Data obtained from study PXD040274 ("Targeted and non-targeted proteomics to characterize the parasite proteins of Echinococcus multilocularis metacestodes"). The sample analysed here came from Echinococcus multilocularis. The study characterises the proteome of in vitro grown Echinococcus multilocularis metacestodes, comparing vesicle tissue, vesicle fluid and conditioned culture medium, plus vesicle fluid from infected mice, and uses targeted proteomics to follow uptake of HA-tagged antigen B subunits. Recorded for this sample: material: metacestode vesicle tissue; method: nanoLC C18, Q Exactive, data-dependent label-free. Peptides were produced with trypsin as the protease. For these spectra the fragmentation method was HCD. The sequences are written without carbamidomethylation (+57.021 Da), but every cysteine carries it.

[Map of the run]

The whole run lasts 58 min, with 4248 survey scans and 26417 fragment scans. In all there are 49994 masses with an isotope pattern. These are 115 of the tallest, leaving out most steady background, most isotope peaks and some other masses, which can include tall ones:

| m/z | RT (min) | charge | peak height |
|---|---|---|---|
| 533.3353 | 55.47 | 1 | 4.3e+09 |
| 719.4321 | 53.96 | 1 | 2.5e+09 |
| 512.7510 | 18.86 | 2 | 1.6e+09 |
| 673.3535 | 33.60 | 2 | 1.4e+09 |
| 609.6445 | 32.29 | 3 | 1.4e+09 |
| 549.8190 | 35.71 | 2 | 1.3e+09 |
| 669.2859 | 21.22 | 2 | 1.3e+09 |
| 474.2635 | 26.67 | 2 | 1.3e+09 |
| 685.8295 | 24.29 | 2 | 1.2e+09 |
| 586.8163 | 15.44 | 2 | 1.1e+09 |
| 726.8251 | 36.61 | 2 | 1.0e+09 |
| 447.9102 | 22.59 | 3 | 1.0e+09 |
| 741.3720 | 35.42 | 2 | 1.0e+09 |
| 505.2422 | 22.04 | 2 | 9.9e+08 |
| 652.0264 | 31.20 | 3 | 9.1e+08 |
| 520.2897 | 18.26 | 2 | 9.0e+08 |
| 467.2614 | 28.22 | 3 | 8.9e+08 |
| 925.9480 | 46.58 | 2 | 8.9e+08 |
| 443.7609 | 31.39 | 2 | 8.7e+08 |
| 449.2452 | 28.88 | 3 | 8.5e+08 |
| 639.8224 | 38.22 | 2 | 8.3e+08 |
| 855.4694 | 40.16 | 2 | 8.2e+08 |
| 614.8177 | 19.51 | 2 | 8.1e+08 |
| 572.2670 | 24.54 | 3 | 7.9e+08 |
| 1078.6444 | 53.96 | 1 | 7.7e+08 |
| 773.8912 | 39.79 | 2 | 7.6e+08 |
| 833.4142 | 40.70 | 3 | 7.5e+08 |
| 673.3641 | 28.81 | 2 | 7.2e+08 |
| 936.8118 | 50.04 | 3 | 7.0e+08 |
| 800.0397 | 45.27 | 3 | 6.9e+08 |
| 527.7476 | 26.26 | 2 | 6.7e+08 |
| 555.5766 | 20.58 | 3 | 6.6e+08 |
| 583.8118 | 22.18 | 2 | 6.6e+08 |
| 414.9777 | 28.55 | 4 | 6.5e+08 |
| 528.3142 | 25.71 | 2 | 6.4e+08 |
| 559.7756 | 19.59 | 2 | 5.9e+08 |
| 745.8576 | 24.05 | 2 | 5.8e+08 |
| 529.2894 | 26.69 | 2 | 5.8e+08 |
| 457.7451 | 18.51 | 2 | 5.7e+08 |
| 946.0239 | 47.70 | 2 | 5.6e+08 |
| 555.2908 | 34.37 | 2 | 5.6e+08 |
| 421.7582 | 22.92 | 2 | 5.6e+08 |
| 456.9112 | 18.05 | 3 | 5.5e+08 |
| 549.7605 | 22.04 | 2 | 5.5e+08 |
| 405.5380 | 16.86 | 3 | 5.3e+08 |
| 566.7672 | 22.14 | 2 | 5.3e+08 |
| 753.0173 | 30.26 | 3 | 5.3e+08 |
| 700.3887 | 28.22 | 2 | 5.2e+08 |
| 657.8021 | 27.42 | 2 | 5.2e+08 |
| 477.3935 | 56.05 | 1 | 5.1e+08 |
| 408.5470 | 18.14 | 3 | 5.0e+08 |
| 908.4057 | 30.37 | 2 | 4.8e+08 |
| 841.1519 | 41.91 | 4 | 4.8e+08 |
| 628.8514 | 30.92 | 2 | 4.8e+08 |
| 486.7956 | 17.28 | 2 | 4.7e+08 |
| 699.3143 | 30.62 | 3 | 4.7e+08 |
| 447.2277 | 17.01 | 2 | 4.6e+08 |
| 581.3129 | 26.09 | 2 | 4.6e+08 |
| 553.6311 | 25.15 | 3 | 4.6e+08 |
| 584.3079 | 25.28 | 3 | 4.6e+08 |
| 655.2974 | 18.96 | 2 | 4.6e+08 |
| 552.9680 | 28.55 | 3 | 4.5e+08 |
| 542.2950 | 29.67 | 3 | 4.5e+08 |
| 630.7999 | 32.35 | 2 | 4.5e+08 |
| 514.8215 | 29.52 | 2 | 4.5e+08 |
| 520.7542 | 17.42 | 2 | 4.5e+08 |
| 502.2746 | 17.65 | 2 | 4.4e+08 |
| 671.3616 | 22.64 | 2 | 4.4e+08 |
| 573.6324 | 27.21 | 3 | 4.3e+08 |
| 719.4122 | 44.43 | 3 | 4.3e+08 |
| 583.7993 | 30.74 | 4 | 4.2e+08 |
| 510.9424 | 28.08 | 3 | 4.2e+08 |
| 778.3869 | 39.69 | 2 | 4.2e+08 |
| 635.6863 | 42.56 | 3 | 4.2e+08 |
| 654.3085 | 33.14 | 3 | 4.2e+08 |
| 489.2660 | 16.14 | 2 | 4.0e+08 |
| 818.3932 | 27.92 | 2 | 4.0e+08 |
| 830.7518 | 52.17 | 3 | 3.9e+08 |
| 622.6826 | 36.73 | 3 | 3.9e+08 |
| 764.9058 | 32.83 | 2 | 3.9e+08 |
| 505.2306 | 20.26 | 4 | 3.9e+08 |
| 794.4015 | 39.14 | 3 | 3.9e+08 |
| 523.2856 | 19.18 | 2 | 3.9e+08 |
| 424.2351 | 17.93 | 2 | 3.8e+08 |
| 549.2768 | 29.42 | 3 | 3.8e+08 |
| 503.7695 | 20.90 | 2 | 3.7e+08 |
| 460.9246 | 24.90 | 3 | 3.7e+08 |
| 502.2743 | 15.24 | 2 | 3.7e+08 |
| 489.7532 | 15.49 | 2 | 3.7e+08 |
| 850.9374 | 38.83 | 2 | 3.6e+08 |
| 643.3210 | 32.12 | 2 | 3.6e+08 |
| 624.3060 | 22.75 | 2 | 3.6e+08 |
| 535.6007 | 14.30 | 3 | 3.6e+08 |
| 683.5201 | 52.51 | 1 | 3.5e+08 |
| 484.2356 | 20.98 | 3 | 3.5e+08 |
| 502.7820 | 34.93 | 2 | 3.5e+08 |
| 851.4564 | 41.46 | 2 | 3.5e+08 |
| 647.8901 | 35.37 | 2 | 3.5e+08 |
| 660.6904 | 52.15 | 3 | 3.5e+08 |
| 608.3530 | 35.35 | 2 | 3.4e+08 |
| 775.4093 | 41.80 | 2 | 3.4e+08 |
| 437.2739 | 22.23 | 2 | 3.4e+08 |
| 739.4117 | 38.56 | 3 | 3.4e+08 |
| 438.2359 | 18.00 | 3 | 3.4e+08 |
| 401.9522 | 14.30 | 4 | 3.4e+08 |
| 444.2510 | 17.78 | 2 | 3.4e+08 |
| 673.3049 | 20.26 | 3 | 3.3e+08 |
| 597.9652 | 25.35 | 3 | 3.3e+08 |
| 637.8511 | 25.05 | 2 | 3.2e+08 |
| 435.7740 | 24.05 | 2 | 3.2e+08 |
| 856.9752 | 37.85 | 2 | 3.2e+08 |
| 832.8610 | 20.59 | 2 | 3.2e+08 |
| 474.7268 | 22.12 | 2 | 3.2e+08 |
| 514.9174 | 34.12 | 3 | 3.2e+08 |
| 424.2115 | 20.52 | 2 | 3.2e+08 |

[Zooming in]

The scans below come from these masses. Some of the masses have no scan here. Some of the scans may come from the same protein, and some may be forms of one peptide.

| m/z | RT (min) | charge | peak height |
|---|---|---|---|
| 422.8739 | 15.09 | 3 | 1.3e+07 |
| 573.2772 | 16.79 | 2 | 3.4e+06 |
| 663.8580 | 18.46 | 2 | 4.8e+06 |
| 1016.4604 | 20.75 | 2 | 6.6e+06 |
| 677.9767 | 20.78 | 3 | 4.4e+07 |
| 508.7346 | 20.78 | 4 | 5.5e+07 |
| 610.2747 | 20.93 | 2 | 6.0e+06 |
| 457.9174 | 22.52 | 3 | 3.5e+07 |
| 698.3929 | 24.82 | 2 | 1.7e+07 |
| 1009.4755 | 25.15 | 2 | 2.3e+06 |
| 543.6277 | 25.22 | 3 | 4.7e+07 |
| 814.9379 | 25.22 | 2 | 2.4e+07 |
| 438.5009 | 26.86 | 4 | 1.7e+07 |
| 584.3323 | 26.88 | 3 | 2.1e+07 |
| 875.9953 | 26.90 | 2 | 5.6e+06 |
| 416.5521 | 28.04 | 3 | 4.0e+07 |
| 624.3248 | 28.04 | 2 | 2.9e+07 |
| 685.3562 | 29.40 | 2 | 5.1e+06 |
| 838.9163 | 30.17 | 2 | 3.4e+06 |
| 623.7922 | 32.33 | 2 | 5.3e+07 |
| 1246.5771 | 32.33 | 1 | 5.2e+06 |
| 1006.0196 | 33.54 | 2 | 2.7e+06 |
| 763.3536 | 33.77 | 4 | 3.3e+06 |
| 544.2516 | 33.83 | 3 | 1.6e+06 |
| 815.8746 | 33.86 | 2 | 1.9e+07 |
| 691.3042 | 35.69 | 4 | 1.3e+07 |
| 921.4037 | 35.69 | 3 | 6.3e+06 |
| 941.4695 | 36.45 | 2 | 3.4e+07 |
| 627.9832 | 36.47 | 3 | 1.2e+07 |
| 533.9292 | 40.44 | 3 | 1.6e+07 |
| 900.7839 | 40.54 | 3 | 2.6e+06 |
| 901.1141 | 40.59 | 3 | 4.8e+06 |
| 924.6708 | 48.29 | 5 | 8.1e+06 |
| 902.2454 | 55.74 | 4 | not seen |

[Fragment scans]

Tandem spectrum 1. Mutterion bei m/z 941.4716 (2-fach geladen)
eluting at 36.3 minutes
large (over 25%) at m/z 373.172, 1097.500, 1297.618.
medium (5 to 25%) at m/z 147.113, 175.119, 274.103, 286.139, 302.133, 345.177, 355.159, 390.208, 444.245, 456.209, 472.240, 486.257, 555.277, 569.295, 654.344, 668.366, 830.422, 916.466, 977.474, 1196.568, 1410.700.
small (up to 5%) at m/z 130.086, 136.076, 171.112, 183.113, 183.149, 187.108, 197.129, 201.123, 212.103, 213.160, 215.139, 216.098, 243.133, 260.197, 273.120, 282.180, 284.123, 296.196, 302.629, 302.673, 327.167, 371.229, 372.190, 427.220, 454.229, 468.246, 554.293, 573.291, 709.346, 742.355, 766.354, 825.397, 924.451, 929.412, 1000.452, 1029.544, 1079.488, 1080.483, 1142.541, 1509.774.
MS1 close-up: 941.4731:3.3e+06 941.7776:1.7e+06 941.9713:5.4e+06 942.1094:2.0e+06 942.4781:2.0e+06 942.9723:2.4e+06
Annotation: 136.076 is imm. Y, 171.112 is int. AV, 175.119 is y1, 183.113 is int. TV-H2O, 187.108 is b2, 197.129 is int. VP, 201.123 is int. TV, 213.160 is int. VI, 215.139 is int. IT, 216.098 is int. SQ, 274.103 is int. SDA, 284.123 is b3-H2O, 286.139 is int. DAV, 302.133 is b3, 345.177 is a4, 355.159 is b4-H2O, 373.172 is b4, 390.208 is y3, 444.245 is a5, 454.229 is b5-H2O, 472.240 is b5, 668.366 is b7-H2O, 766.354 is y6, 929.412 is y7, 1000.452 is y8, 1079.488 is y9-H2O, 1080.483 is y9-NH3, 1097.500 is y9, 1196.568 is y10, 1297.618 is y11, 1410.700 is y12, 1509.774 is y13
What it could be:
- VSDAVITVPAYFNDSQR [firm, 99%]
From: a variant or close relative of Heat shock 70 kDa protein 4 (EmuJ_001085400, A0A068YEZ5)

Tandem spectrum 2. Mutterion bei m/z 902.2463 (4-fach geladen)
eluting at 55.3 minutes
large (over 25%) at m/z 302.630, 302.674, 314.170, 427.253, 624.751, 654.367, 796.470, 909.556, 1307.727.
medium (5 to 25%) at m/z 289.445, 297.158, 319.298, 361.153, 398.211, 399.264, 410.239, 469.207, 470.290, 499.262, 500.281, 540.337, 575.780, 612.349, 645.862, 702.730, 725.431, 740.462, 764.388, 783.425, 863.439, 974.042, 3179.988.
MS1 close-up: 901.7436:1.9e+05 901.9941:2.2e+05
Annotation: none
What it could be: unassigned

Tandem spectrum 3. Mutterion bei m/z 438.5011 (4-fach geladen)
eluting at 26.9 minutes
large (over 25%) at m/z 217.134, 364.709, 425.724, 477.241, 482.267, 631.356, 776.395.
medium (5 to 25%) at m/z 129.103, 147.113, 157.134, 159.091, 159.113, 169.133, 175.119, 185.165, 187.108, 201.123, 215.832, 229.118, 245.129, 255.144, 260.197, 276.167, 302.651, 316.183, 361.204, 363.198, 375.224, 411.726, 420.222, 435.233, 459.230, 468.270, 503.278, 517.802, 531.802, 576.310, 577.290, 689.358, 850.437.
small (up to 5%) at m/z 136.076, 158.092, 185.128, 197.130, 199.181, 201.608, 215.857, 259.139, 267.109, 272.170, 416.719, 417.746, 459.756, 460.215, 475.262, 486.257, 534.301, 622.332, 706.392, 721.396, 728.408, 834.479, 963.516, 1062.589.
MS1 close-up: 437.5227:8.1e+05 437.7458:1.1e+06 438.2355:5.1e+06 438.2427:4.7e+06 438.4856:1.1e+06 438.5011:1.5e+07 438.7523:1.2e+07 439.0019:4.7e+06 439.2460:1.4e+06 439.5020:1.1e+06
Annotation: 158.092 is y1-NH3, 175.119 is y1, 201.123 is a2, 201.608 is y4-H2O^2, 229.118 is b2, 259.139 is y2-NH3, 267.109 is int. HE, 276.167 is y2, 361.204 is b7^2, 363.198 is y3, 416.719 is b8-H2O^2, 420.222 is y4, 425.724 is b8^2, 459.230 is y5-H2O, 460.215 is y5-NH3, 477.241 is y5, 482.267 is b9^2, 531.802 is b10^2, 576.310 is y6, 721.396 is b7, 850.437 is b8, 1062.589 is b10
What it could be:
- LDKGAVHEIVLVGGSTR [firm, 99%]
From: a variant or close relative of Heat shock 70 kDa protein 4 (EmuJ_001085400, A0A068YEZ5)
Looks chimeric with: FPPVYPR (2+), giving 245.129 is b2, 272.170 is y2, 435.233 is y3, 534.301 is y4, 631.356 is y5, 728.408 is y6

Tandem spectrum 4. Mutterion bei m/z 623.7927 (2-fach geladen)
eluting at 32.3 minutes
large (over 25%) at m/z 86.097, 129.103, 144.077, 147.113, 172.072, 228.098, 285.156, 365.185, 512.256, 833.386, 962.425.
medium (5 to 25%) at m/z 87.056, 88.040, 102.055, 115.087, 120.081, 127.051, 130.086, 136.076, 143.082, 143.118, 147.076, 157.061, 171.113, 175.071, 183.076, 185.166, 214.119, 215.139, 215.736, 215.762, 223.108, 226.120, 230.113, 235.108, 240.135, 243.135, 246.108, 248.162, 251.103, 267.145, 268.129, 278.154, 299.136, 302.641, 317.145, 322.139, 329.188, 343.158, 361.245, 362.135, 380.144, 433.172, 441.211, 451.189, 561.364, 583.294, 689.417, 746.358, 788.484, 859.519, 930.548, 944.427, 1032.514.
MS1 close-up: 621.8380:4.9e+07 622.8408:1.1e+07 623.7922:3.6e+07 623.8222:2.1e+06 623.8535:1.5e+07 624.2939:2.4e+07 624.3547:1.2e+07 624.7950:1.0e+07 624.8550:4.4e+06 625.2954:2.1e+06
Annotation: 86.097 is imm. L/I, 87.056 is a1, 102.055 is imm. E, 120.081 is imm. F, 129.103 is y1-H2O, 130.086 is y1-NH3, 136.076 is imm. Y, 143.118 is int. GL-CO, 144.077 is a2, 147.113 is y1, 171.113 is int. GL, 172.072 is b2, 215.139 is int. LE-CO, 223.108 is int. SY-CO, 235.108 is int. YA, 243.135 is int. LE, 251.103 is int. SY, 267.145 is b3-H2O, 268.129 is b3-NH3, 278.154 is y2, 285.156 is b3, 322.139 is int. SYA, 362.135 is int. ESY-H2O, 365.185 is y3, 380.144 is int. ESY, 512.256 is y4, 583.294 is y5, 746.358 is y6, 833.386 is y7, 962.425 is y8
What it could be:
- NGLESYAFSMK [firm, 99%]
From: a variant or close relative of Heat shock 70 kDa protein 4 (EmuJ_001085400, A0A068YEZ5)

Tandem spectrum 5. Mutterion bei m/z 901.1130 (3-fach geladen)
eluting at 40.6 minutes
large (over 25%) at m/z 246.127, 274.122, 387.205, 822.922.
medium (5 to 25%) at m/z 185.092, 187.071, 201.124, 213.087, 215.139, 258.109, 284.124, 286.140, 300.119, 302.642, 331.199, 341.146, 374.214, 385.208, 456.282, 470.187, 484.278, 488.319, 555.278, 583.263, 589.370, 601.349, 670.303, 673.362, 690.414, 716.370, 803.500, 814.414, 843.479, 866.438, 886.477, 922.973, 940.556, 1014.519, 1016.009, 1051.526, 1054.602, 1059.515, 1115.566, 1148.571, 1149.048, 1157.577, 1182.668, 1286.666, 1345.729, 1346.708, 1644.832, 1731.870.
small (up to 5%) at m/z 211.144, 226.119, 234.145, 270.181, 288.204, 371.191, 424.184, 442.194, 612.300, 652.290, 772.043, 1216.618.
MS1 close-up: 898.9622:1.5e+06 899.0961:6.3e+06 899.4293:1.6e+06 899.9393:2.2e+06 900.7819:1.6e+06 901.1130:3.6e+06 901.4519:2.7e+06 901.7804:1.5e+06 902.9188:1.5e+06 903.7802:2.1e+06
Annotation: 185.092 is int. SP, 187.071 is int. DA, 201.124 is int. LS, 211.144 is int. LP, 213.087 is int. PD, 215.139 is int. LT, 246.127 is a2, 258.109 is int. AGE, 274.122 is b2, 284.124 is int. PDA, 288.204 is y2, 300.119 is int. PSD, 341.146 is int. PDAG, 371.191 is int. AGEL, 385.208 is int. LSPS, 387.205 is b3, 470.187 is int. PDAGE, 488.319 is y4, 589.370 is y5, 673.362 is y11^2, 690.414 is y6, 803.500 is y7, 814.414 is y14-NH3^2, 822.922 is y14^2, 866.438 is y15^2, 922.973 is y16^2, 940.556 is y8, 1016.009 is y18^2, 1051.526 is y19^2, 1054.602 is y9, 1148.571 is y21-H2O^2, 1149.048 is y21-NH3^2, 1157.577 is y21^2, 1182.668 is y10, 1345.729 is y11, 1644.832 is y14, 1731.870 is y15
What it could be:
- CLLPDAGELSPSDYQNHLTTSLLR at M+1 [firm, 99%]
From: Pyridoxal-dependent decarboxylase domain-containing protein 1 (EmuJ_000066700, A0A087VXC6)

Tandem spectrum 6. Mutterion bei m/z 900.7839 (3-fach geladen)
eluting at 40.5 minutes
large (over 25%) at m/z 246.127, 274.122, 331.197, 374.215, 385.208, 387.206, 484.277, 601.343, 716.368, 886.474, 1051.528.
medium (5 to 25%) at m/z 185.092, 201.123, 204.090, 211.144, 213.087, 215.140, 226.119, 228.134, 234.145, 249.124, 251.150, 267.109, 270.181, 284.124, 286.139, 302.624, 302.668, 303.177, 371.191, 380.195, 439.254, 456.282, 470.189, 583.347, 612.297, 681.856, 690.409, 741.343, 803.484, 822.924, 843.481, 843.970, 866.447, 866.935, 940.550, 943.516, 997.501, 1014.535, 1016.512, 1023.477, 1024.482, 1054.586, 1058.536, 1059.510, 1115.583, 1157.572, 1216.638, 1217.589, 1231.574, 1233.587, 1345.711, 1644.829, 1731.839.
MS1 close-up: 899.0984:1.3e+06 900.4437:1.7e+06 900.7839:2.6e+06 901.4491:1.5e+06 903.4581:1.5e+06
Annotation: 246.127 is a2, 274.122 is b2, 284.124 is int. PDA, 371.191 is int. AGEL, 387.206 is b3, 439.254 is int. LLPD, 470.189 is int. PDAGE, 690.409 is y6, 803.484 is y7, 822.924 is y14^2, 866.447 is y15^2, 940.550 is y8, 1051.528 is y19^2, 1054.586 is y9, 1157.572 is y21^2, 1345.711 is y11, 1644.829 is y14, 1731.839 is y15
What it could be:
- CLLPDAGELSPSDYQNHLTTSLLR [good, 90%]
From: Pyridoxal-dependent decarboxylase domain-containing protein 1 (EmuJ_000066700, A0A087VXC6)
Looks chimeric with: VDLGVVPLGGTADECTTQGLDNLAQR (3+), giving 303.177 is y2, 374.215 is y3, 385.208 is b4, 484.277 is b5, 583.347 is b6, 601.343 is y5, 716.368 is y6, 886.474 is y8, 1014.535 is y9, 1115.583 is y10

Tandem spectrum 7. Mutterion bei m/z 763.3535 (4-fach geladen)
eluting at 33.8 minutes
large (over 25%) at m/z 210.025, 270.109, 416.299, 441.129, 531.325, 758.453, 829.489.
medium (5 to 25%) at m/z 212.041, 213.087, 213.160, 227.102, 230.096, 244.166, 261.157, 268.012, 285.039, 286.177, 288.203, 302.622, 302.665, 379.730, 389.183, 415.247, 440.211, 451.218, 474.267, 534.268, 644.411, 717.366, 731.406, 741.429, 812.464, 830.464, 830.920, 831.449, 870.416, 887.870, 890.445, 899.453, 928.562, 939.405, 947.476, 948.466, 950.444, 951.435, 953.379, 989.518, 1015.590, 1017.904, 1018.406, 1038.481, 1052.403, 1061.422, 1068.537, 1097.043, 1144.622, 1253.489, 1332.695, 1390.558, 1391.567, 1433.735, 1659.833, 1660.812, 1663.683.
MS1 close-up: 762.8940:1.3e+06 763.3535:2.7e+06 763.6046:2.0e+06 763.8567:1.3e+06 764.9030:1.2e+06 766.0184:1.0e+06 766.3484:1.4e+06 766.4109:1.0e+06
Annotation: none
What it could be: unassigned

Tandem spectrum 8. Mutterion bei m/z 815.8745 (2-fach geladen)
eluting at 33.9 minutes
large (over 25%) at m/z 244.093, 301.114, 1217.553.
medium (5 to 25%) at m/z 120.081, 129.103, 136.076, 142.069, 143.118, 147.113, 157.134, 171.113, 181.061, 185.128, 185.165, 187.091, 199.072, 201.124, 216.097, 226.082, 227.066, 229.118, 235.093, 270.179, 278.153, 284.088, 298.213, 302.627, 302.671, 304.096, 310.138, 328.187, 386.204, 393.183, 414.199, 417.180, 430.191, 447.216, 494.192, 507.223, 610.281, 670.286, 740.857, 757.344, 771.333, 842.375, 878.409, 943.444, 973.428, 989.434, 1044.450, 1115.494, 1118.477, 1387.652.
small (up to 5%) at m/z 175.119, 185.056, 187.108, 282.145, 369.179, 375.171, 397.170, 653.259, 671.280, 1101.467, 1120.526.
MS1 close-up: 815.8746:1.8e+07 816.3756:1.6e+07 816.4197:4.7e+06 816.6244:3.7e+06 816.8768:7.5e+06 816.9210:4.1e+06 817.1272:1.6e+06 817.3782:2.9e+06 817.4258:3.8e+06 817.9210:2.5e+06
Annotation: 120.081 is imm. F, 129.103 is y1-H2O, 136.076 is imm. Y, 147.113 is y1, 201.124 is int. VE-CO, 216.097 is a2, 226.082 is b2-H2O, 227.066 is b2-NH3, 229.118 is int. VE, 244.093 is b2, 270.179 is int. GIV, 278.153 is y2, 284.088 is b3-NH3, 301.114 is b3, 375.171 is y3-H2O, 386.204 is a4, 393.183 is y3, 397.170 is b4-NH3, 414.199 is b4, 494.192 is int. TYND, 507.223 is y4, 653.259 is y5-NH3, 670.286 is y5, 771.333 is y6, 842.375 is y7, 943.444 is b9-H2O, 989.434 is y8, 1101.467 is y9-NH3, 1118.477 is y9, 1217.553 is y10, 1387.652 is y12
What it could be:
- NEGIVEFATYNDMK [firm, 99%]
From: Splicing factor arginine:serine rich 4 (EmuJ_000195500, A0A087W0U9)
Looks chimeric with: IGMDVAASEFYQDGK (2+), giving 171.113 is b2, 417.180 is b4, 610.281 is y5, 973.428 is y8, 1115.494 is y10

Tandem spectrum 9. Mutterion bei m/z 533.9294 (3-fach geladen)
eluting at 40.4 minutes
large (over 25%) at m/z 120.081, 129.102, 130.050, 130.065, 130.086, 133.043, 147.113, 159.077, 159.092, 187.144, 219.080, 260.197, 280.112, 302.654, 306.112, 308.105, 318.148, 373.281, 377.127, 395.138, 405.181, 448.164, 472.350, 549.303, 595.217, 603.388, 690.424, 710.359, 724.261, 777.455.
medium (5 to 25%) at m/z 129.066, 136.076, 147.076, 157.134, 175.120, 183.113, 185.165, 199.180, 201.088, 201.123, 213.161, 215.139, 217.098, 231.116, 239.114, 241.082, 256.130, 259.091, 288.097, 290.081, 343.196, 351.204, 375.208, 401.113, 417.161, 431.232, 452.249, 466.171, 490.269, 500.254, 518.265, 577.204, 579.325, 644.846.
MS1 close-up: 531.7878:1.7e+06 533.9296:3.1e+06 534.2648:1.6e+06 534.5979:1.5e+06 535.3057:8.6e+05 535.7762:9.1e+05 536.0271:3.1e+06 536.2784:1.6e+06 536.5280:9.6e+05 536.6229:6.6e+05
Annotation: 120.081 is imm. F, 129.102 is y1-H2O, 130.086 is y1-NH3, 133.043 is a1, 147.113 is y1, 159.077 is int. SA, 185.165 is int. VL-CO, 187.144 is y3^2, 201.088 is int. AE, 213.161 is int. VL, 219.080 is int. SM, 231.116 is int. MV, 241.082 is int. EE-H2O, 259.091 is int. EE, 260.197 is y2, 280.112 is a2, 306.112 is int. SSM, 308.105 is b2, 318.148 is int. SMV, 373.281 is y3, 377.127 is b3-H2O, 395.138 is b3, 405.181 is int. VSSM, 417.161 is int. SAEE, 431.232 is int. SMVL, 448.164 is b4-H2O, 466.171 is b4, 472.350 is y4, 577.204 is b5-H2O, 595.217 is b5, 603.388 is y5, 690.424 is y6, 724.261 is b6, 777.455 is y7
What it could be:
- CFSAEEVSSMVLLK [firm, 99%]
From: a variant or close relative of Heat shock 70 kDa protein 4 (EmuJ_001085400, A0A068YEZ5)
Looks chimeric with: TIQFVDWCPTGFK (3+), giving 215.139 is b2, 343.196 is b3, 351.204 is y3, 452.249 is y4, 490.269 is b4, 549.303 is y5

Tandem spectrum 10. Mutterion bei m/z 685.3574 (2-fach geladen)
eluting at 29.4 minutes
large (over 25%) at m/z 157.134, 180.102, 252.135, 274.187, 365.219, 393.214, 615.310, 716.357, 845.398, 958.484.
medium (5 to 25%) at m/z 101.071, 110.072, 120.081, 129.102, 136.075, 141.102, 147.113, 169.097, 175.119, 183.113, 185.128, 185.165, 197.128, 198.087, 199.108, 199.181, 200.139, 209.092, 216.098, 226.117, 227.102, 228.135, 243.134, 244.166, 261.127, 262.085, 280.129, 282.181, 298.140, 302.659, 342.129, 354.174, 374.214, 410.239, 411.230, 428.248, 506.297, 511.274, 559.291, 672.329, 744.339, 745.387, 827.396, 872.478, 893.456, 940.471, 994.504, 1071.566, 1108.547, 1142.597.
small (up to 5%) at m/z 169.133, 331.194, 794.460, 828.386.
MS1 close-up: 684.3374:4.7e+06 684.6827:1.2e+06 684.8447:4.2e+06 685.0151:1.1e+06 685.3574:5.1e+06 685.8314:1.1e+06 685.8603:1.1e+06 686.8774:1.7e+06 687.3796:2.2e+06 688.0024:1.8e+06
Annotation: none
What it could be: not identified

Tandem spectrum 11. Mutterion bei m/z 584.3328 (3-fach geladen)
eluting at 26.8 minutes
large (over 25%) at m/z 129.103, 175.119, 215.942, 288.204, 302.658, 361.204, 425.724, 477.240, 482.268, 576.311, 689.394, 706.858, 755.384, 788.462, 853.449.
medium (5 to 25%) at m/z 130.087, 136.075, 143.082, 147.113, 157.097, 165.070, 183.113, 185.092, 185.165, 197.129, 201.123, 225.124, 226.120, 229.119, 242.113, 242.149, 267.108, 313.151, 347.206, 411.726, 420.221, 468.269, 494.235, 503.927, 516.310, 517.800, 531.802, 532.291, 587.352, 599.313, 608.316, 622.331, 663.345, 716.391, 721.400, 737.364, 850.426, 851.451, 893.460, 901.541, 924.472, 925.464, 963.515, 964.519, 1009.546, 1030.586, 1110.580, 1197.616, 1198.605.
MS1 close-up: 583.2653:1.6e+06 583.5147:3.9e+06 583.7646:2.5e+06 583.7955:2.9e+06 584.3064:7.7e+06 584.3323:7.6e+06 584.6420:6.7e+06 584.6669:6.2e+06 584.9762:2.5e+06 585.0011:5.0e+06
Same neutral mass as scan 3, in a different charge state and at about the same time. The peaks in common include that scan's b7^2, b8^2, b9^2, b10^2, y1, y4, y5 and y6.
Annotation: 129.103 is int. VG-CO, 157.097 is int. VG, 175.119 is y1, 201.123 is a2, 229.119 is b2, 267.108 is int. HE, 361.204 is b7^2, 420.221 is y4, 425.724 is b8^2, 477.240 is y5, 482.268 is b9^2, 531.802 is b10^2, 576.311 is y6, 689.394 is y7, 721.400 is b7, 788.462 is y8, 901.541 is y9, 1030.586 is y10
What it could be:
- LDKGAVHEIVLVGGSTR [firm, 99%]
From: a variant or close relative of Heat shock 70 kDa protein 4 (EmuJ_001085400, A0A068YEZ5)
Looks chimeric with: AAVPSGASTGVHEAVELR (3+), giving 143.082 is b2, 242.149 is b3, 288.204 is y2, 587.352 is y5, 716.391 is y6, 853.449 is y7, 1009.546 is y9, 1197.616 is y11

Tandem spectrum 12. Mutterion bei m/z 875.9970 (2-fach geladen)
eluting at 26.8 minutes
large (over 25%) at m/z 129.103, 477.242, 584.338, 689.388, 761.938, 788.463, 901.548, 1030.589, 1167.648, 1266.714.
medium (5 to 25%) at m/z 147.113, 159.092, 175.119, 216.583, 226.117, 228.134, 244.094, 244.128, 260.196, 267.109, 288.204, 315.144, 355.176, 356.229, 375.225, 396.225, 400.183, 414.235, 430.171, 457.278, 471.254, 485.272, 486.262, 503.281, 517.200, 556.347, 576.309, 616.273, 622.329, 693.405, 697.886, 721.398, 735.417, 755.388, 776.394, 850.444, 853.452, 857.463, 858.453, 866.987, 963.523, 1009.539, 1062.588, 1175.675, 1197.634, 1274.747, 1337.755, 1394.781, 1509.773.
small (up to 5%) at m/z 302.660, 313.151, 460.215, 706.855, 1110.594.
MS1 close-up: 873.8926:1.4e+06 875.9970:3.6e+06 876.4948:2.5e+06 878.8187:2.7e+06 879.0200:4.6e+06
Same neutral mass as scan 11, at another charge and at about the same time. Shared peaks include that scan's b7, y1, y5, y6, y7, y8, y9 and y10.
Annotation: 175.119 is y1, 228.134 is int. GAV, 244.128 is int. DK, 267.109 is int. HE, 356.229 is int. KGAV, 396.225 is b4-H2O, 414.235 is b4, 457.278 is a5, 460.215 is y5-NH3, 477.242 is y5, 485.272 is b5, 556.347 is a6, 576.309 is y6, 584.338 is b6, 689.388 is y7, 693.405 is a7, 697.886 is y14^2, 721.398 is b7, 761.938 is y15^2, 788.463 is y8, 850.444 is b8, 866.987 is parent-H2O^2, 901.548 is y9, 963.523 is b9, 1030.589 is y10, 1062.588 is b10, 1167.648 is y11, 1175.675 is b11, 1266.714 is y12, 1274.747 is b12, 1337.755 is y13, 1394.781 is y14
What it could be:
- LDKGAVHEIVLVGGSTR [firm, 99%]
From: a variant or close relative of Heat shock 70 kDa protein 4 (EmuJ_001085400, A0A068YEZ5)

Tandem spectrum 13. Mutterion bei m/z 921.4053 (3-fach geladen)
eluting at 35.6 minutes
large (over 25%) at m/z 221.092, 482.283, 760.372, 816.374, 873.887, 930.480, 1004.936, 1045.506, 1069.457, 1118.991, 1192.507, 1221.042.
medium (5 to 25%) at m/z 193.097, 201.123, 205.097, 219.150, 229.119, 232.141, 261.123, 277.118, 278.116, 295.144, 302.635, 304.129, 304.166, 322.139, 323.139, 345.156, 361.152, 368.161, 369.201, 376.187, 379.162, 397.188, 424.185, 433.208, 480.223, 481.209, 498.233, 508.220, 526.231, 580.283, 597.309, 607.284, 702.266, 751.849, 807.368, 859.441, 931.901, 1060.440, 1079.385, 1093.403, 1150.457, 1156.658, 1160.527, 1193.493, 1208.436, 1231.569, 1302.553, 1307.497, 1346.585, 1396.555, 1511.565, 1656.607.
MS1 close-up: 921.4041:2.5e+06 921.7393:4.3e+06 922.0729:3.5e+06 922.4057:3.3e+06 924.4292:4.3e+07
Annotation: 193.097 is int. GY-CO, 201.123 is int. VE-CO, 205.097 is int. GF, 221.092 is int. GY, 229.119 is int. VE, 232.141 is y2, 277.118 is int. EF, 278.116 is int. GYG, 304.129 is b3-H2O, 304.166 is int. GFV, 322.139 is b3, 361.152 is b4-H2O, 368.161 is int. YGF, 369.201 is y3, 376.187 is int. FVE, 379.162 is b4, 433.208 is int. GFVE, 482.283 is y4, 498.233 is a5, 508.220 is b5-H2O, 526.231 is b5, 580.283 is y5-NH3, 597.309 is y5, 607.284 is b6-H2O, 751.849 is y13^2, 760.372 is y6, 807.368 is y14-H2O^2, 816.374 is y14^2, 859.441 is y7, 873.887 is y15^2, 930.480 is y8, 1004.936 is y17^2, 1045.506 is y9, 1060.440 is y18-H2O^2, 1069.457 is y18^2, 1118.991 is y19^2, 1160.527 is y10, 1221.042 is y21^2, 1231.569 is y11, 1302.553 is y22^2, 1346.585 is y12
What it could be:
- TGYGFVEFDDERDADDAVYDLHGR [firm, 99%]
From: Splicing factor arginine:serine rich 4 (EmuJ_000195500, A0A087W0U9)

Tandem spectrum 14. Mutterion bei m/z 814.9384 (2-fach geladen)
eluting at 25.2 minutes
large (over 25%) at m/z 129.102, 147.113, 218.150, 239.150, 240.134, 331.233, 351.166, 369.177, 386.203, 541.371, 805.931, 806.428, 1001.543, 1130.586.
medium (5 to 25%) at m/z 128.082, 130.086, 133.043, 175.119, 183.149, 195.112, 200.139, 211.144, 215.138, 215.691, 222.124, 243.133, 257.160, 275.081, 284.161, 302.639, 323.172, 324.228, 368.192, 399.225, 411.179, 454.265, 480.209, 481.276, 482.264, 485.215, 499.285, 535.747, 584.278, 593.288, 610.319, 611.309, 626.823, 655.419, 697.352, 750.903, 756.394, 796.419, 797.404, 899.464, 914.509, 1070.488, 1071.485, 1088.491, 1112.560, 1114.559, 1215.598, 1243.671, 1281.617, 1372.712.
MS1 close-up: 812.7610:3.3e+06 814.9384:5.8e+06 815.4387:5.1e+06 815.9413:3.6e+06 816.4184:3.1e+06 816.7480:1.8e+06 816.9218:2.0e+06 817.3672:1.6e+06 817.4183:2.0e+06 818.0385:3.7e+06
Annotation: 129.102 is y1-H2O, 130.086 is y1-NH3, 133.043 is imm. C(cam), 147.113 is y1, 183.149 is int. PI-CO, 200.139 is y2-H2O, 211.144 is int. PI, 215.138 is int. EL-CO, 218.150 is y2, 239.150 is b2-H2O, 240.134 is b2-NH3, 243.133 is int. EL, 257.160 is b2, 275.081 is int. CN, 324.228 is int. PII, 331.233 is y3, 368.192 is b3-H2O, 369.177 is b3-NH3, 386.203 is b3, 481.276 is b4-H2O, 482.264 is b4-NH3, 485.215 is int. CNPI, 499.285 is b4, 535.747 is b9-H2O^2, 541.371 is y5, 584.278 is b10-H2O^2, 610.319 is b5-H2O, 611.309 is b5-NH3, 655.419 is y6, 697.352 is b6-H2O, 750.903 is y13^2, 796.419 is b7-H2O, 797.404 is b7-NH3, 805.931 is parent-H2O^2, 806.428 is parent-NH3^2, 914.509 is y8, 1001.543 is y9, 1070.488 is b9-H2O, 1071.485 is b9-NH3, 1088.491 is b9, 1130.586 is y10, 1243.671 is y11, 1281.617 is b11-NH3, 1372.712 is y12
What it could be:
- QKELESVCNPIIAK [firm, 99%]
From: a variant or close relative of Heat shock 70 kDa protein 4 (EmuJ_001085400, A0A068YEZ5)

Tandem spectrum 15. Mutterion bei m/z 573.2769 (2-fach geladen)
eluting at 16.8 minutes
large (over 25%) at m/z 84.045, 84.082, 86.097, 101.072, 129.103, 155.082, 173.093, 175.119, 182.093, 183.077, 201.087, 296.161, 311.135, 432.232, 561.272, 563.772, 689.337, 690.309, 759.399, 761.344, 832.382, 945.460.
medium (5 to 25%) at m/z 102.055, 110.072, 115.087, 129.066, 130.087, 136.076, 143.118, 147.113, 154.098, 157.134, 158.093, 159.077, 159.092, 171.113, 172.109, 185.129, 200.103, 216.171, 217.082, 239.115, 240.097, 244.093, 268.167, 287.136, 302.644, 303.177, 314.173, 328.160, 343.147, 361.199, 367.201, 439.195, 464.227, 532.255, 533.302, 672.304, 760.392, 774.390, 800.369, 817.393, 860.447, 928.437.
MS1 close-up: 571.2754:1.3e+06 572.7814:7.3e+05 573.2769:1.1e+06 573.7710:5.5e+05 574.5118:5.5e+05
Annotation: 84.045 is imm. E-H2O, 101.072 is a1, 102.055 is imm. E, 158.093 is y1-NH3, 159.092 is imm. W, 172.109 is a2, 175.119 is y1, 182.093 is b2-H2O, 183.077 is b2-NH3, 200.103 is b2, 311.135 is b3-NH3, 328.160 is b3, 361.199 is y2, 432.232 is y3, 439.195 is b4-NH3, 464.227 is y7-H2O^2, 561.272 is y4, 563.772 is parent-H2O^2, 672.304 is y5-NH3, 689.337 is y5, 800.369 is y6-NH3, 817.393 is y6, 928.437 is y7-NH3, 945.460 is y7
What it could be:
- QAQQQEAWR at M+1 [firm, 99%]
From: Secretory carrier-associated membrane protein (A0A068Y9V1)

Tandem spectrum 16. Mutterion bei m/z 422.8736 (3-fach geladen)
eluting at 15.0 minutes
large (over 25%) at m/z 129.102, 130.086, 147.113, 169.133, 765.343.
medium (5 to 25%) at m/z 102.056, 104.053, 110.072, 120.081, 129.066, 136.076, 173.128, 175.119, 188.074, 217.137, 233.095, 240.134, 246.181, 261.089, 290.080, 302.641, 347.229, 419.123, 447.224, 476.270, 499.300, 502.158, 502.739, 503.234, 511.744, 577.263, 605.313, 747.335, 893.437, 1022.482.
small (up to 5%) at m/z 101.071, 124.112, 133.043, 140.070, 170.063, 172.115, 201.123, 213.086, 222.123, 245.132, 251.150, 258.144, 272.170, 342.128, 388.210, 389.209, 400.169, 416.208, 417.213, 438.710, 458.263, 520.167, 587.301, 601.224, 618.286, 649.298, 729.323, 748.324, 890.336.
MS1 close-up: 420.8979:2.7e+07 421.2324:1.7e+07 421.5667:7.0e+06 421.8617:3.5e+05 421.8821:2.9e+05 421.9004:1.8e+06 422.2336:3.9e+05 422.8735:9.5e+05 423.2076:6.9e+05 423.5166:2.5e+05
Annotation: 102.056 is imm. E, 104.053 is imm. M, 129.102 is y1-H2O, 130.086 is y1-NH3, 133.043 is imm. C(cam), 147.113 is y1, 173.128 is int. TV-CO, 201.123 is int. TV, 217.137 is a2, 233.095 is int. ME-CO, 240.134 is int. EK-H2O, 245.132 is b2, 246.181 is y2, 258.144 is int. EK, 261.089 is int. ME, 290.080 is int. CE, 347.229 is y3, 419.123 is int. CEE, 438.710 is y7-NH3^2, 447.224 is y7^2, 458.263 is y4-H2O, 476.270 is y4, 502.739 is y8-H2O^2, 503.234 is y8-NH3^2, 511.744 is y8^2, 520.167 is int. CEET, 577.263 is y9^2, 587.301 is y5-H2O, 605.313 is y5, 747.335 is y6-H2O, 748.324 is y6-NH3, 765.343 is y6, 893.437 is y7, 1022.482 is y8
What it could be:
- IMEKCEETVK [firm, 99%]
From: a variant or close relative of Heat shock 70 kDa protein 4 (EmuJ_001085400, A0A068YEZ5)

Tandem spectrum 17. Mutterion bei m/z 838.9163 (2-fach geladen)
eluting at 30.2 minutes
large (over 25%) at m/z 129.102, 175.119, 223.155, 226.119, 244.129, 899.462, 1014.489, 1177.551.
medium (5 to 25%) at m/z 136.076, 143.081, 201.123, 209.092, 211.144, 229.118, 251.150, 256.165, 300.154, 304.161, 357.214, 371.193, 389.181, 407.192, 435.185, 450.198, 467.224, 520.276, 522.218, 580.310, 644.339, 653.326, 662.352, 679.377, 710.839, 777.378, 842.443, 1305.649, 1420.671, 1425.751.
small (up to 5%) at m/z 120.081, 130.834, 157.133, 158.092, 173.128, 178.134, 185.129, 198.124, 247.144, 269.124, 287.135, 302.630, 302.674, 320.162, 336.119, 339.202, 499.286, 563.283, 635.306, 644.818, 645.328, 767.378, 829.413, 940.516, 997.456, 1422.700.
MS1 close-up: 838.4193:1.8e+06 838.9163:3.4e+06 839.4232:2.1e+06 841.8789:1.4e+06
Annotation: 136.076 is imm. Y, 143.081 is b2, 157.133 is int. AI-CO, 158.092 is y1-NH3, 175.119 is y1, 185.129 is int. AI, 201.123 is int. ID-CO, 229.118 is int. ID, 244.129 is int. DK, 256.165 is b3, 287.135 is y2-NH3, 300.154 is int. AID, 304.161 is y2, 320.162 is int. GYV, 336.119 is int. YDG, 357.214 is int. IDK, 371.193 is b4, 407.192 is int. DKY, 435.185 is int. DGYV, 450.198 is y3-NH3, 467.224 is y3, 499.286 is b5, 520.276 is int. IDKY, 522.218 is int. DKYD, 563.283 is y4-NH3, 580.310 is y4, 644.339 is b6-H2O, 644.818 is y10-NH3^2, 645.328 is b6-NH3, 653.326 is y10^2, 662.352 is b6, 679.377 is y5, 710.839 is y11^2, 767.378 is y12^2, 777.378 is b7, 829.413 is parent-H2O^2, 842.443 is y6, 899.462 is y7, 997.456 is b9, 1014.489 is y8, 1177.551 is y9, 1305.649 is y10, 1420.671 is y11
What it could be:
- AAIDKYDGYVLYER at M+1 [good, 90%]
From: Splicing factor arginine:serine rich 4 (EmuJ_000195500, A0A087W0U9)

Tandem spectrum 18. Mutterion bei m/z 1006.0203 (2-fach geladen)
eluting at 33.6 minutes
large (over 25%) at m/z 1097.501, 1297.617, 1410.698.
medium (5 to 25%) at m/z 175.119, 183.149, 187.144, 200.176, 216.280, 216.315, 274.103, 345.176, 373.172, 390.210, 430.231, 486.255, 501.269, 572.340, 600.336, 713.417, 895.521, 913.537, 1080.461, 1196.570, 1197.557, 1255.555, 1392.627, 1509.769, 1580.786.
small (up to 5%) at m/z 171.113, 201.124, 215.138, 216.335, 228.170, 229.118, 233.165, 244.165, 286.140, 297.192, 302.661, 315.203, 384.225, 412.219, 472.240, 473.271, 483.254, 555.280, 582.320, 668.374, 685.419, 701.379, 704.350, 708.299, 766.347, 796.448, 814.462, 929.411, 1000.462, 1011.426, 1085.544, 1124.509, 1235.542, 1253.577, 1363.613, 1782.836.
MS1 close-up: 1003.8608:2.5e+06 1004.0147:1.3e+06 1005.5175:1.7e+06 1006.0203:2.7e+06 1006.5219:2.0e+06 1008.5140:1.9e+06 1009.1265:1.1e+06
Annotation: 171.113 is int. AV, 175.119 is y1, 187.144 is int. IT-CO, 200.176 is a2, 201.124 is int. TV, 215.138 is int. IT, 228.170 is b2, 274.103 is int. SDA, 286.140 is int. DAV, 297.192 is b3-H2O, 315.203 is b3, 373.172 is int. VSDA, 390.210 is y3, 412.219 is b4-H2O, 430.231 is b4, 473.271 is a5, 483.254 is b5-H2O, 501.269 is b5, 572.340 is a6, 582.320 is b6-H2O, 600.336 is b6, 708.299 is int. PAYFND, 713.417 is b7, 766.347 is y6, 796.448 is b8-H2O, 814.462 is b8, 895.521 is b9-H2O, 913.537 is b9, 929.411 is y7, 1097.501 is y9, 1196.570 is y10, 1297.617 is y11, 1410.698 is y12, 1509.769 is y13
What it could be:
- KVSDAVITVPAYFNDSQR at M+1 [firm, 99%]
From: a variant or close relative of Heat shock 70 kDa protein 4 (EmuJ_001085400, A0A068YEZ5)

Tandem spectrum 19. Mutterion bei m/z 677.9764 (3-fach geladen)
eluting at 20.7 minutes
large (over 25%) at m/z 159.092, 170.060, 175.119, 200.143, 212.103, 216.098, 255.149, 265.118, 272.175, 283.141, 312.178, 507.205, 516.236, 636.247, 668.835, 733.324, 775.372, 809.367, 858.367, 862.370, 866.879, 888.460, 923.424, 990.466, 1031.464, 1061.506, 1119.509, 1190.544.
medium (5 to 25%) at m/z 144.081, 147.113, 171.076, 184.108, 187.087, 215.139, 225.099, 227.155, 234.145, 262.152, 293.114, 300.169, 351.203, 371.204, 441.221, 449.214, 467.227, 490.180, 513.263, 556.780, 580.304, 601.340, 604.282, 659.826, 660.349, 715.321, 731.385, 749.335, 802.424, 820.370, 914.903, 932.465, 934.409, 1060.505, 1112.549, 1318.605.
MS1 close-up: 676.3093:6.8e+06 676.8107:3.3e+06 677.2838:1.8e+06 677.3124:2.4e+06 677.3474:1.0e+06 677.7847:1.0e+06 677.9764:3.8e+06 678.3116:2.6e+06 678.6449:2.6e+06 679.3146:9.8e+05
Annotation: 159.092 is imm. W, 175.119 is y1, 265.118 is int. EY-CO, 272.175 is a2, 293.114 is int. EY, 300.169 is b2, 312.178 is y2, 441.221 is y3, 604.282 is y4, 715.321 is y5-H2O, 733.324 is y5, 809.367 is y13^2, 858.367 is y14-NH3^2, 862.370 is y6, 866.879 is y14^2, 914.903 is y15-NH3^2, 923.424 is y15^2, 990.466 is y7, 1119.509 is y8, 1190.544 is y9, 1318.605 is y10
What it could be:
- WLDGNQQAEKEEYEHR [firm, 99%]
From: a variant or close relative of Heat shock 70 kDa protein 4 (EmuJ_001085400, A0A068YEZ5)

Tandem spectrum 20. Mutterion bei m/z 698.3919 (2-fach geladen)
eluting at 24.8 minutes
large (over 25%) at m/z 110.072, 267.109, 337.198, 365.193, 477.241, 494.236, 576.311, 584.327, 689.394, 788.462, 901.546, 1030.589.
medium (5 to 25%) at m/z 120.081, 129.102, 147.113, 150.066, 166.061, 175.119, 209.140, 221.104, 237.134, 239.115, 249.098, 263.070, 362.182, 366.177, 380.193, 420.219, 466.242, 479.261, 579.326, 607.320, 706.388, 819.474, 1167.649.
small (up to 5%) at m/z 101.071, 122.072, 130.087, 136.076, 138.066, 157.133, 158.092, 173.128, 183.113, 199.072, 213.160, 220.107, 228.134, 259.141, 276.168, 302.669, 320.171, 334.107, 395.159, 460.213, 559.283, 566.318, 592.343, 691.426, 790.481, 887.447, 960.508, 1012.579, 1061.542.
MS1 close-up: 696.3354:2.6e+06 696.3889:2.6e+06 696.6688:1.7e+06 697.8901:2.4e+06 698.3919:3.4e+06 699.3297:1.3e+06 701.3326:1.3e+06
Annotation: 101.071 is a2, 110.072 is imm. H, 158.092 is y1-NH3, 175.119 is y1, 209.140 is int. VH-CO, 213.160 is int. IV, 228.134 is b3, 237.134 is int. VH, 239.115 is int. HE-CO, 249.098 is int. HE-H2O, 259.141 is y2-NH3, 267.109 is int. HE, 276.168 is y2, 337.198 is a4, 362.182 is int. HEI-H2O, 365.193 is b4, 366.177 is int. VHE, 380.193 is int. HEI, 420.219 is y4, 460.213 is y5-NH3, 466.242 is a5, 477.241 is y5, 479.261 is int. VHEI, 494.236 is b5, 559.283 is y6-NH3, 576.311 is y6, 579.326 is a6, 584.327 is y11^2, 607.320 is b6, 689.394 is y7, 706.388 is b7, 788.462 is y8, 819.474 is b8, 901.546 is y9, 1012.579 is y10-H2O, 1030.589 is y10, 1167.649 is y11
What it could be:
- GAVHEIVLVGGSTR at M+1 [firm, 99%]
From: a variant or close relative of Heat shock 70 kDa protein 4 (EmuJ_001085400, A0A068YEZ5)

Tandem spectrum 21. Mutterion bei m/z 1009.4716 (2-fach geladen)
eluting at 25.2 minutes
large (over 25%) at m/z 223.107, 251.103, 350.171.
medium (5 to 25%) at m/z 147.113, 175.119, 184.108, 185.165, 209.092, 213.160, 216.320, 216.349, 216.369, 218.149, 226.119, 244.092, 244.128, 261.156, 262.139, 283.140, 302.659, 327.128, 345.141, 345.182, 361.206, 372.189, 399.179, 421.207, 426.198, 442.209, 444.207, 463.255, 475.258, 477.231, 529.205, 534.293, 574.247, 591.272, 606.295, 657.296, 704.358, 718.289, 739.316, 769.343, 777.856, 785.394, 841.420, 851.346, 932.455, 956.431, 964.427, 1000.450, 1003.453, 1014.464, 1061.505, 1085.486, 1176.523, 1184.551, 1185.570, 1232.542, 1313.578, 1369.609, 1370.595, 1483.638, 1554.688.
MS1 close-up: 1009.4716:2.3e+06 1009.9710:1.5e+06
Annotation: 147.113 is y1, 185.165 is int. VI-CO, 213.160 is int. VI, 223.107 is a2, 244.092 is int. EN, 244.128 is y2-NH3, 251.103 is b2, 261.156 is y2, 350.171 is b3, 372.189 is y3-H2O, 399.179 is int. NHF, 444.207 is int. INSE, 463.255 is b4, 477.231 is y4, 529.205 is int. HFED, 534.293 is b5, 574.247 is y5-NH3, 591.272 is y5, 657.296 is b11^2, 704.358 is y6, 769.343 is y13-NH3^2, 777.856 is y13^2, 785.394 is b7, 841.420 is y7, 932.455 is b8, 956.431 is y8, 1000.450 is parent-NH3^2, 1061.505 is b9, 1085.486 is y9, 1176.523 is b10, 1232.542 is y10, 1313.578 is b11, 1369.609 is y11, 1483.638 is y12, 1554.688 is y13
What it could be:
- SYVIANHFEDHINSENK at M+1 [good, 90%]
From: Ubiquitin carboxyl-terminal hydrolase (EmuJ_000837800, A0A068YBX3)

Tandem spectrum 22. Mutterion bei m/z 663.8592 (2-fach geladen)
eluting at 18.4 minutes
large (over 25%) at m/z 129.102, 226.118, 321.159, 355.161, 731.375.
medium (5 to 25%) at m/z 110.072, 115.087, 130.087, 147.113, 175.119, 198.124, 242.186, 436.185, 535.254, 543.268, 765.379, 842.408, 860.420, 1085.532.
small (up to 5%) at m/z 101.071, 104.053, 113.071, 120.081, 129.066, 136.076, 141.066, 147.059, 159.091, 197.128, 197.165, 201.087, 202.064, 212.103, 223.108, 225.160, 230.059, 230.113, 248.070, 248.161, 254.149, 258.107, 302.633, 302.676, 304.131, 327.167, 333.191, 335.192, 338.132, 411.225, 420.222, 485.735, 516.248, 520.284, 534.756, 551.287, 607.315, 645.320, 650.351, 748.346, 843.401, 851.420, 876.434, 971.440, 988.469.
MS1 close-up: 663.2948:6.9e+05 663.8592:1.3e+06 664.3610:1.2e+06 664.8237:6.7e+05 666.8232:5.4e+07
Annotation: 101.071 is imm. Q, 104.053 is imm. M, 120.081 is imm. F, 129.102 is y1-H2O, 130.087 is y1-NH3, 147.113 is y1, 302.676 is y5-H2O^2
What it could be:
- KM(ox)KTEATFVQK [speculative, 25%]
- KSKNQLGGFYGK [speculative, 5%]
From: Calcium binding protein (EmuJ_000722600, A0A068YBJ4), if the peptide is right

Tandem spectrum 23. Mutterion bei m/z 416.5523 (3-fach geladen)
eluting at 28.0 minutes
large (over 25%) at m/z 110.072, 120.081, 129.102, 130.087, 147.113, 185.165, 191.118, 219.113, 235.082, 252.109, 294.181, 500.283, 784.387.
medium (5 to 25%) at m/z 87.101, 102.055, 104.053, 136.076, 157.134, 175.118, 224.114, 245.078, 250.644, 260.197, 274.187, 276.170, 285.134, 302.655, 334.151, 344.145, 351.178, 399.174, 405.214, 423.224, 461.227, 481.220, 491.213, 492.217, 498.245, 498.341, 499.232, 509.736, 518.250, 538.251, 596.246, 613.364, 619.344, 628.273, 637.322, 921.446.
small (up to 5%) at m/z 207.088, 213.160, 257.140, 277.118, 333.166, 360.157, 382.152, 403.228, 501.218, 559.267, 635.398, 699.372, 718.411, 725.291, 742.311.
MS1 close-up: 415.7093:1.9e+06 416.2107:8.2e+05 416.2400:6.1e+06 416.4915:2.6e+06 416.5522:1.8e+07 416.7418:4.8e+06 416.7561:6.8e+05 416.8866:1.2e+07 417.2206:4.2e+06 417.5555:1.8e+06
Annotation: 102.055 is imm. E, 110.072 is imm. H, 120.081 is imm. F, 129.102 is y1-H2O, 130.087 is y1-NH3, 147.113 is y1, 185.165 is a2, 213.160 is b2, 224.114 is int. NH-CO, 245.078 is int. DE, 252.109 is int. NH, 257.140 is int. HF-CO, 276.170 is y2-H2O, 277.118 is int. EF, 285.134 is int. HF, 294.181 is y2, 344.145 is int. VDE, 351.178 is int. VNH, 399.174 is int. NHF, 405.214 is y3-H2O, 423.224 is y3, 461.227 is y7^2, 491.213 is int. FVDE, 498.245 is int. VNHF, 499.232 is int. HFVD, 509.736 is y8-NH3^2, 518.250 is y8^2, 538.251 is y4, 559.267 is y9-NH3^2, 637.322 is y5, 784.387 is y6, 921.446 is y7
What it could be:
- LVNHFVDEFK [firm, 99%]
From: a variant or close relative of Heat shock 70 kDa protein 4 (EmuJ_001085400, A0A068YEZ5)

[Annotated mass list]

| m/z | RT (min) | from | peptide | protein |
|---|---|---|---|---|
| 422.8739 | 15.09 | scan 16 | IMEKCEETVK | a variant or close relative of Heat shock 70 kDa protein 4 (A0A068YEZ5) |
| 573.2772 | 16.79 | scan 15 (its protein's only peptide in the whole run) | QAQQQEAWR at M+1 | Secretory carrier-associated membrane protein (A0A068Y9V1) (rests on one peptide) |
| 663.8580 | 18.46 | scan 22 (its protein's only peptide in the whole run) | KM(ox)KTEATFVQK (only a guess) | Calcium binding protein (A0A068YBJ4), if the peptide is right (rests on one peptide) |
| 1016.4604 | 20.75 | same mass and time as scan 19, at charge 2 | WLDGNQQAEKEEYEHR | a variant or close relative of Heat shock 70 kDa protein 4 (A0A068YEZ5) |
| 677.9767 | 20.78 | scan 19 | WLDGNQQAEKEEYEHR | a variant or close relative of Heat shock 70 kDa protein 4 (A0A068YEZ5) |
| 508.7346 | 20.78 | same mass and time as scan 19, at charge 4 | WLDGNQQAEKEEYEHR | a variant or close relative of Heat shock 70 kDa protein 4 (A0A068YEZ5) |
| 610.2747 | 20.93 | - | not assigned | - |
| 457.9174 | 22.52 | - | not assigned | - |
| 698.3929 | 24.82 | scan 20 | GAVHEIVLVGGSTR at M+1 | a variant or close relative of Heat shock 70 kDa protein 4 (A0A068YEZ5) |
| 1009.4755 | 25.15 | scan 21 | SYVIANHFEDHINSENK at M+1 | Ubiquitin carboxyl-terminal hydrolase (A0A068YBX3) |
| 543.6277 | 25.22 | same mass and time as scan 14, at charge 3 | QKELESVCNPIIAK | a variant or close relative of Heat shock 70 kDa protein 4 (A0A068YEZ5) |
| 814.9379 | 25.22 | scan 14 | QKELESVCNPIIAK | a variant or close relative of Heat shock 70 kDa protein 4 (A0A068YEZ5) |
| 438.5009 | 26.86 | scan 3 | LDKGAVHEIVLVGGSTR | a variant or close relative of Heat shock 70 kDa protein 4 (A0A068YEZ5) |
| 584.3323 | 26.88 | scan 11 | LDKGAVHEIVLVGGSTR | a variant or close relative of Heat shock 70 kDa protein 4 (A0A068YEZ5) |
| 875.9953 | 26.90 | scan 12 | LDKGAVHEIVLVGGSTR | a variant or close relative of Heat shock 70 kDa protein 4 (A0A068YEZ5) |
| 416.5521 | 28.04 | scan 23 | LVNHFVDEFK | a variant or close relative of Heat shock 70 kDa protein 4 (A0A068YEZ5) |
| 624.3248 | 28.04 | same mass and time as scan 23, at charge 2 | LVNHFVDEFK | a variant or close relative of Heat shock 70 kDa protein 4 (A0A068YEZ5) |
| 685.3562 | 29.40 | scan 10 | not assigned | - |
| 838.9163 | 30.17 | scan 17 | AAIDKYDGYVLYER at M+1 | Splicing factor arginine:serine rich 4 (A0A087W0U9) |
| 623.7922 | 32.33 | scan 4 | NGLESYAFSMK | a variant or close relative of Heat shock 70 kDa protein 4 (A0A068YEZ5) |
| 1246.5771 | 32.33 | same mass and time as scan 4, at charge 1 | NGLESYAFSMK | a variant or close relative of Heat shock 70 kDa protein 4 (A0A068YEZ5) |
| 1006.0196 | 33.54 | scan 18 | KVSDAVITVPAYFNDSQR at M+1 | a variant or close relative of Heat shock 70 kDa protein 4 (A0A068YEZ5) |
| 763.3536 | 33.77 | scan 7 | not assigned | - |
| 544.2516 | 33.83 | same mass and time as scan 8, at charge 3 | NEGIVEFATYNDMK | Splicing factor arginine:serine rich 4 (A0A087W0U9) |
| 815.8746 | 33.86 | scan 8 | NEGIVEFATYNDMK | Splicing factor arginine:serine rich 4 (A0A087W0U9) |
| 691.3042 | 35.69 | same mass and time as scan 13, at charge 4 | TGYGFVEFDDERDADDAVYDLHGR | Splicing factor arginine:serine rich 4 (A0A087W0U9) |
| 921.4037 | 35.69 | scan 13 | TGYGFVEFDDERDADDAVYDLHGR | Splicing factor arginine:serine rich 4 (A0A087W0U9) |
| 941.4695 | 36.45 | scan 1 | VSDAVITVPAYFNDSQR | a variant or close relative of Heat shock 70 kDa protein 4 (A0A068YEZ5) |
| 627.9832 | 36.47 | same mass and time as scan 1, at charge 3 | VSDAVITVPAYFNDSQR | a variant or close relative of Heat shock 70 kDa protein 4 (A0A068YEZ5) |
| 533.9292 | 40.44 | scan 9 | CFSAEEVSSMVLLK | a variant or close relative of Heat shock 70 kDa protein 4 (A0A068YEZ5) |
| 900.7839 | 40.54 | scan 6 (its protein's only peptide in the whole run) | CLLPDAGELSPSDYQNHLTTSLLR | Pyridoxal-dependent decarboxylase domain-containing protein 1 (A0A087VXC6) (rests on one peptide) |
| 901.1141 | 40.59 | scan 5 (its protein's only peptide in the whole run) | CLLPDAGELSPSDYQNHLTTSLLR at M+1 | Pyridoxal-dependent decarboxylase domain-containing protein 1 (A0A087VXC6) (rests on one peptide) |
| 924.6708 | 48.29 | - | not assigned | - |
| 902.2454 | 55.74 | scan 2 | not assigned | - |

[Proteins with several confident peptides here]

- Scans 1, 3, 4, 9, 11, 12, 14, 16, 18, 19, 20 and 23: 10 peptides of Heat shock 70 kDa protein 4 (EmuJ_001085400, A0A068YEZ5) or of its close relatives.
- Scans 8, 13 and 17: 3 peptides of Splicing factor arginine:serine rich 4 (EmuJ_000195500, A0A087W0U9). These scans cover residues 35-58 and 132-159 of its 353 residues.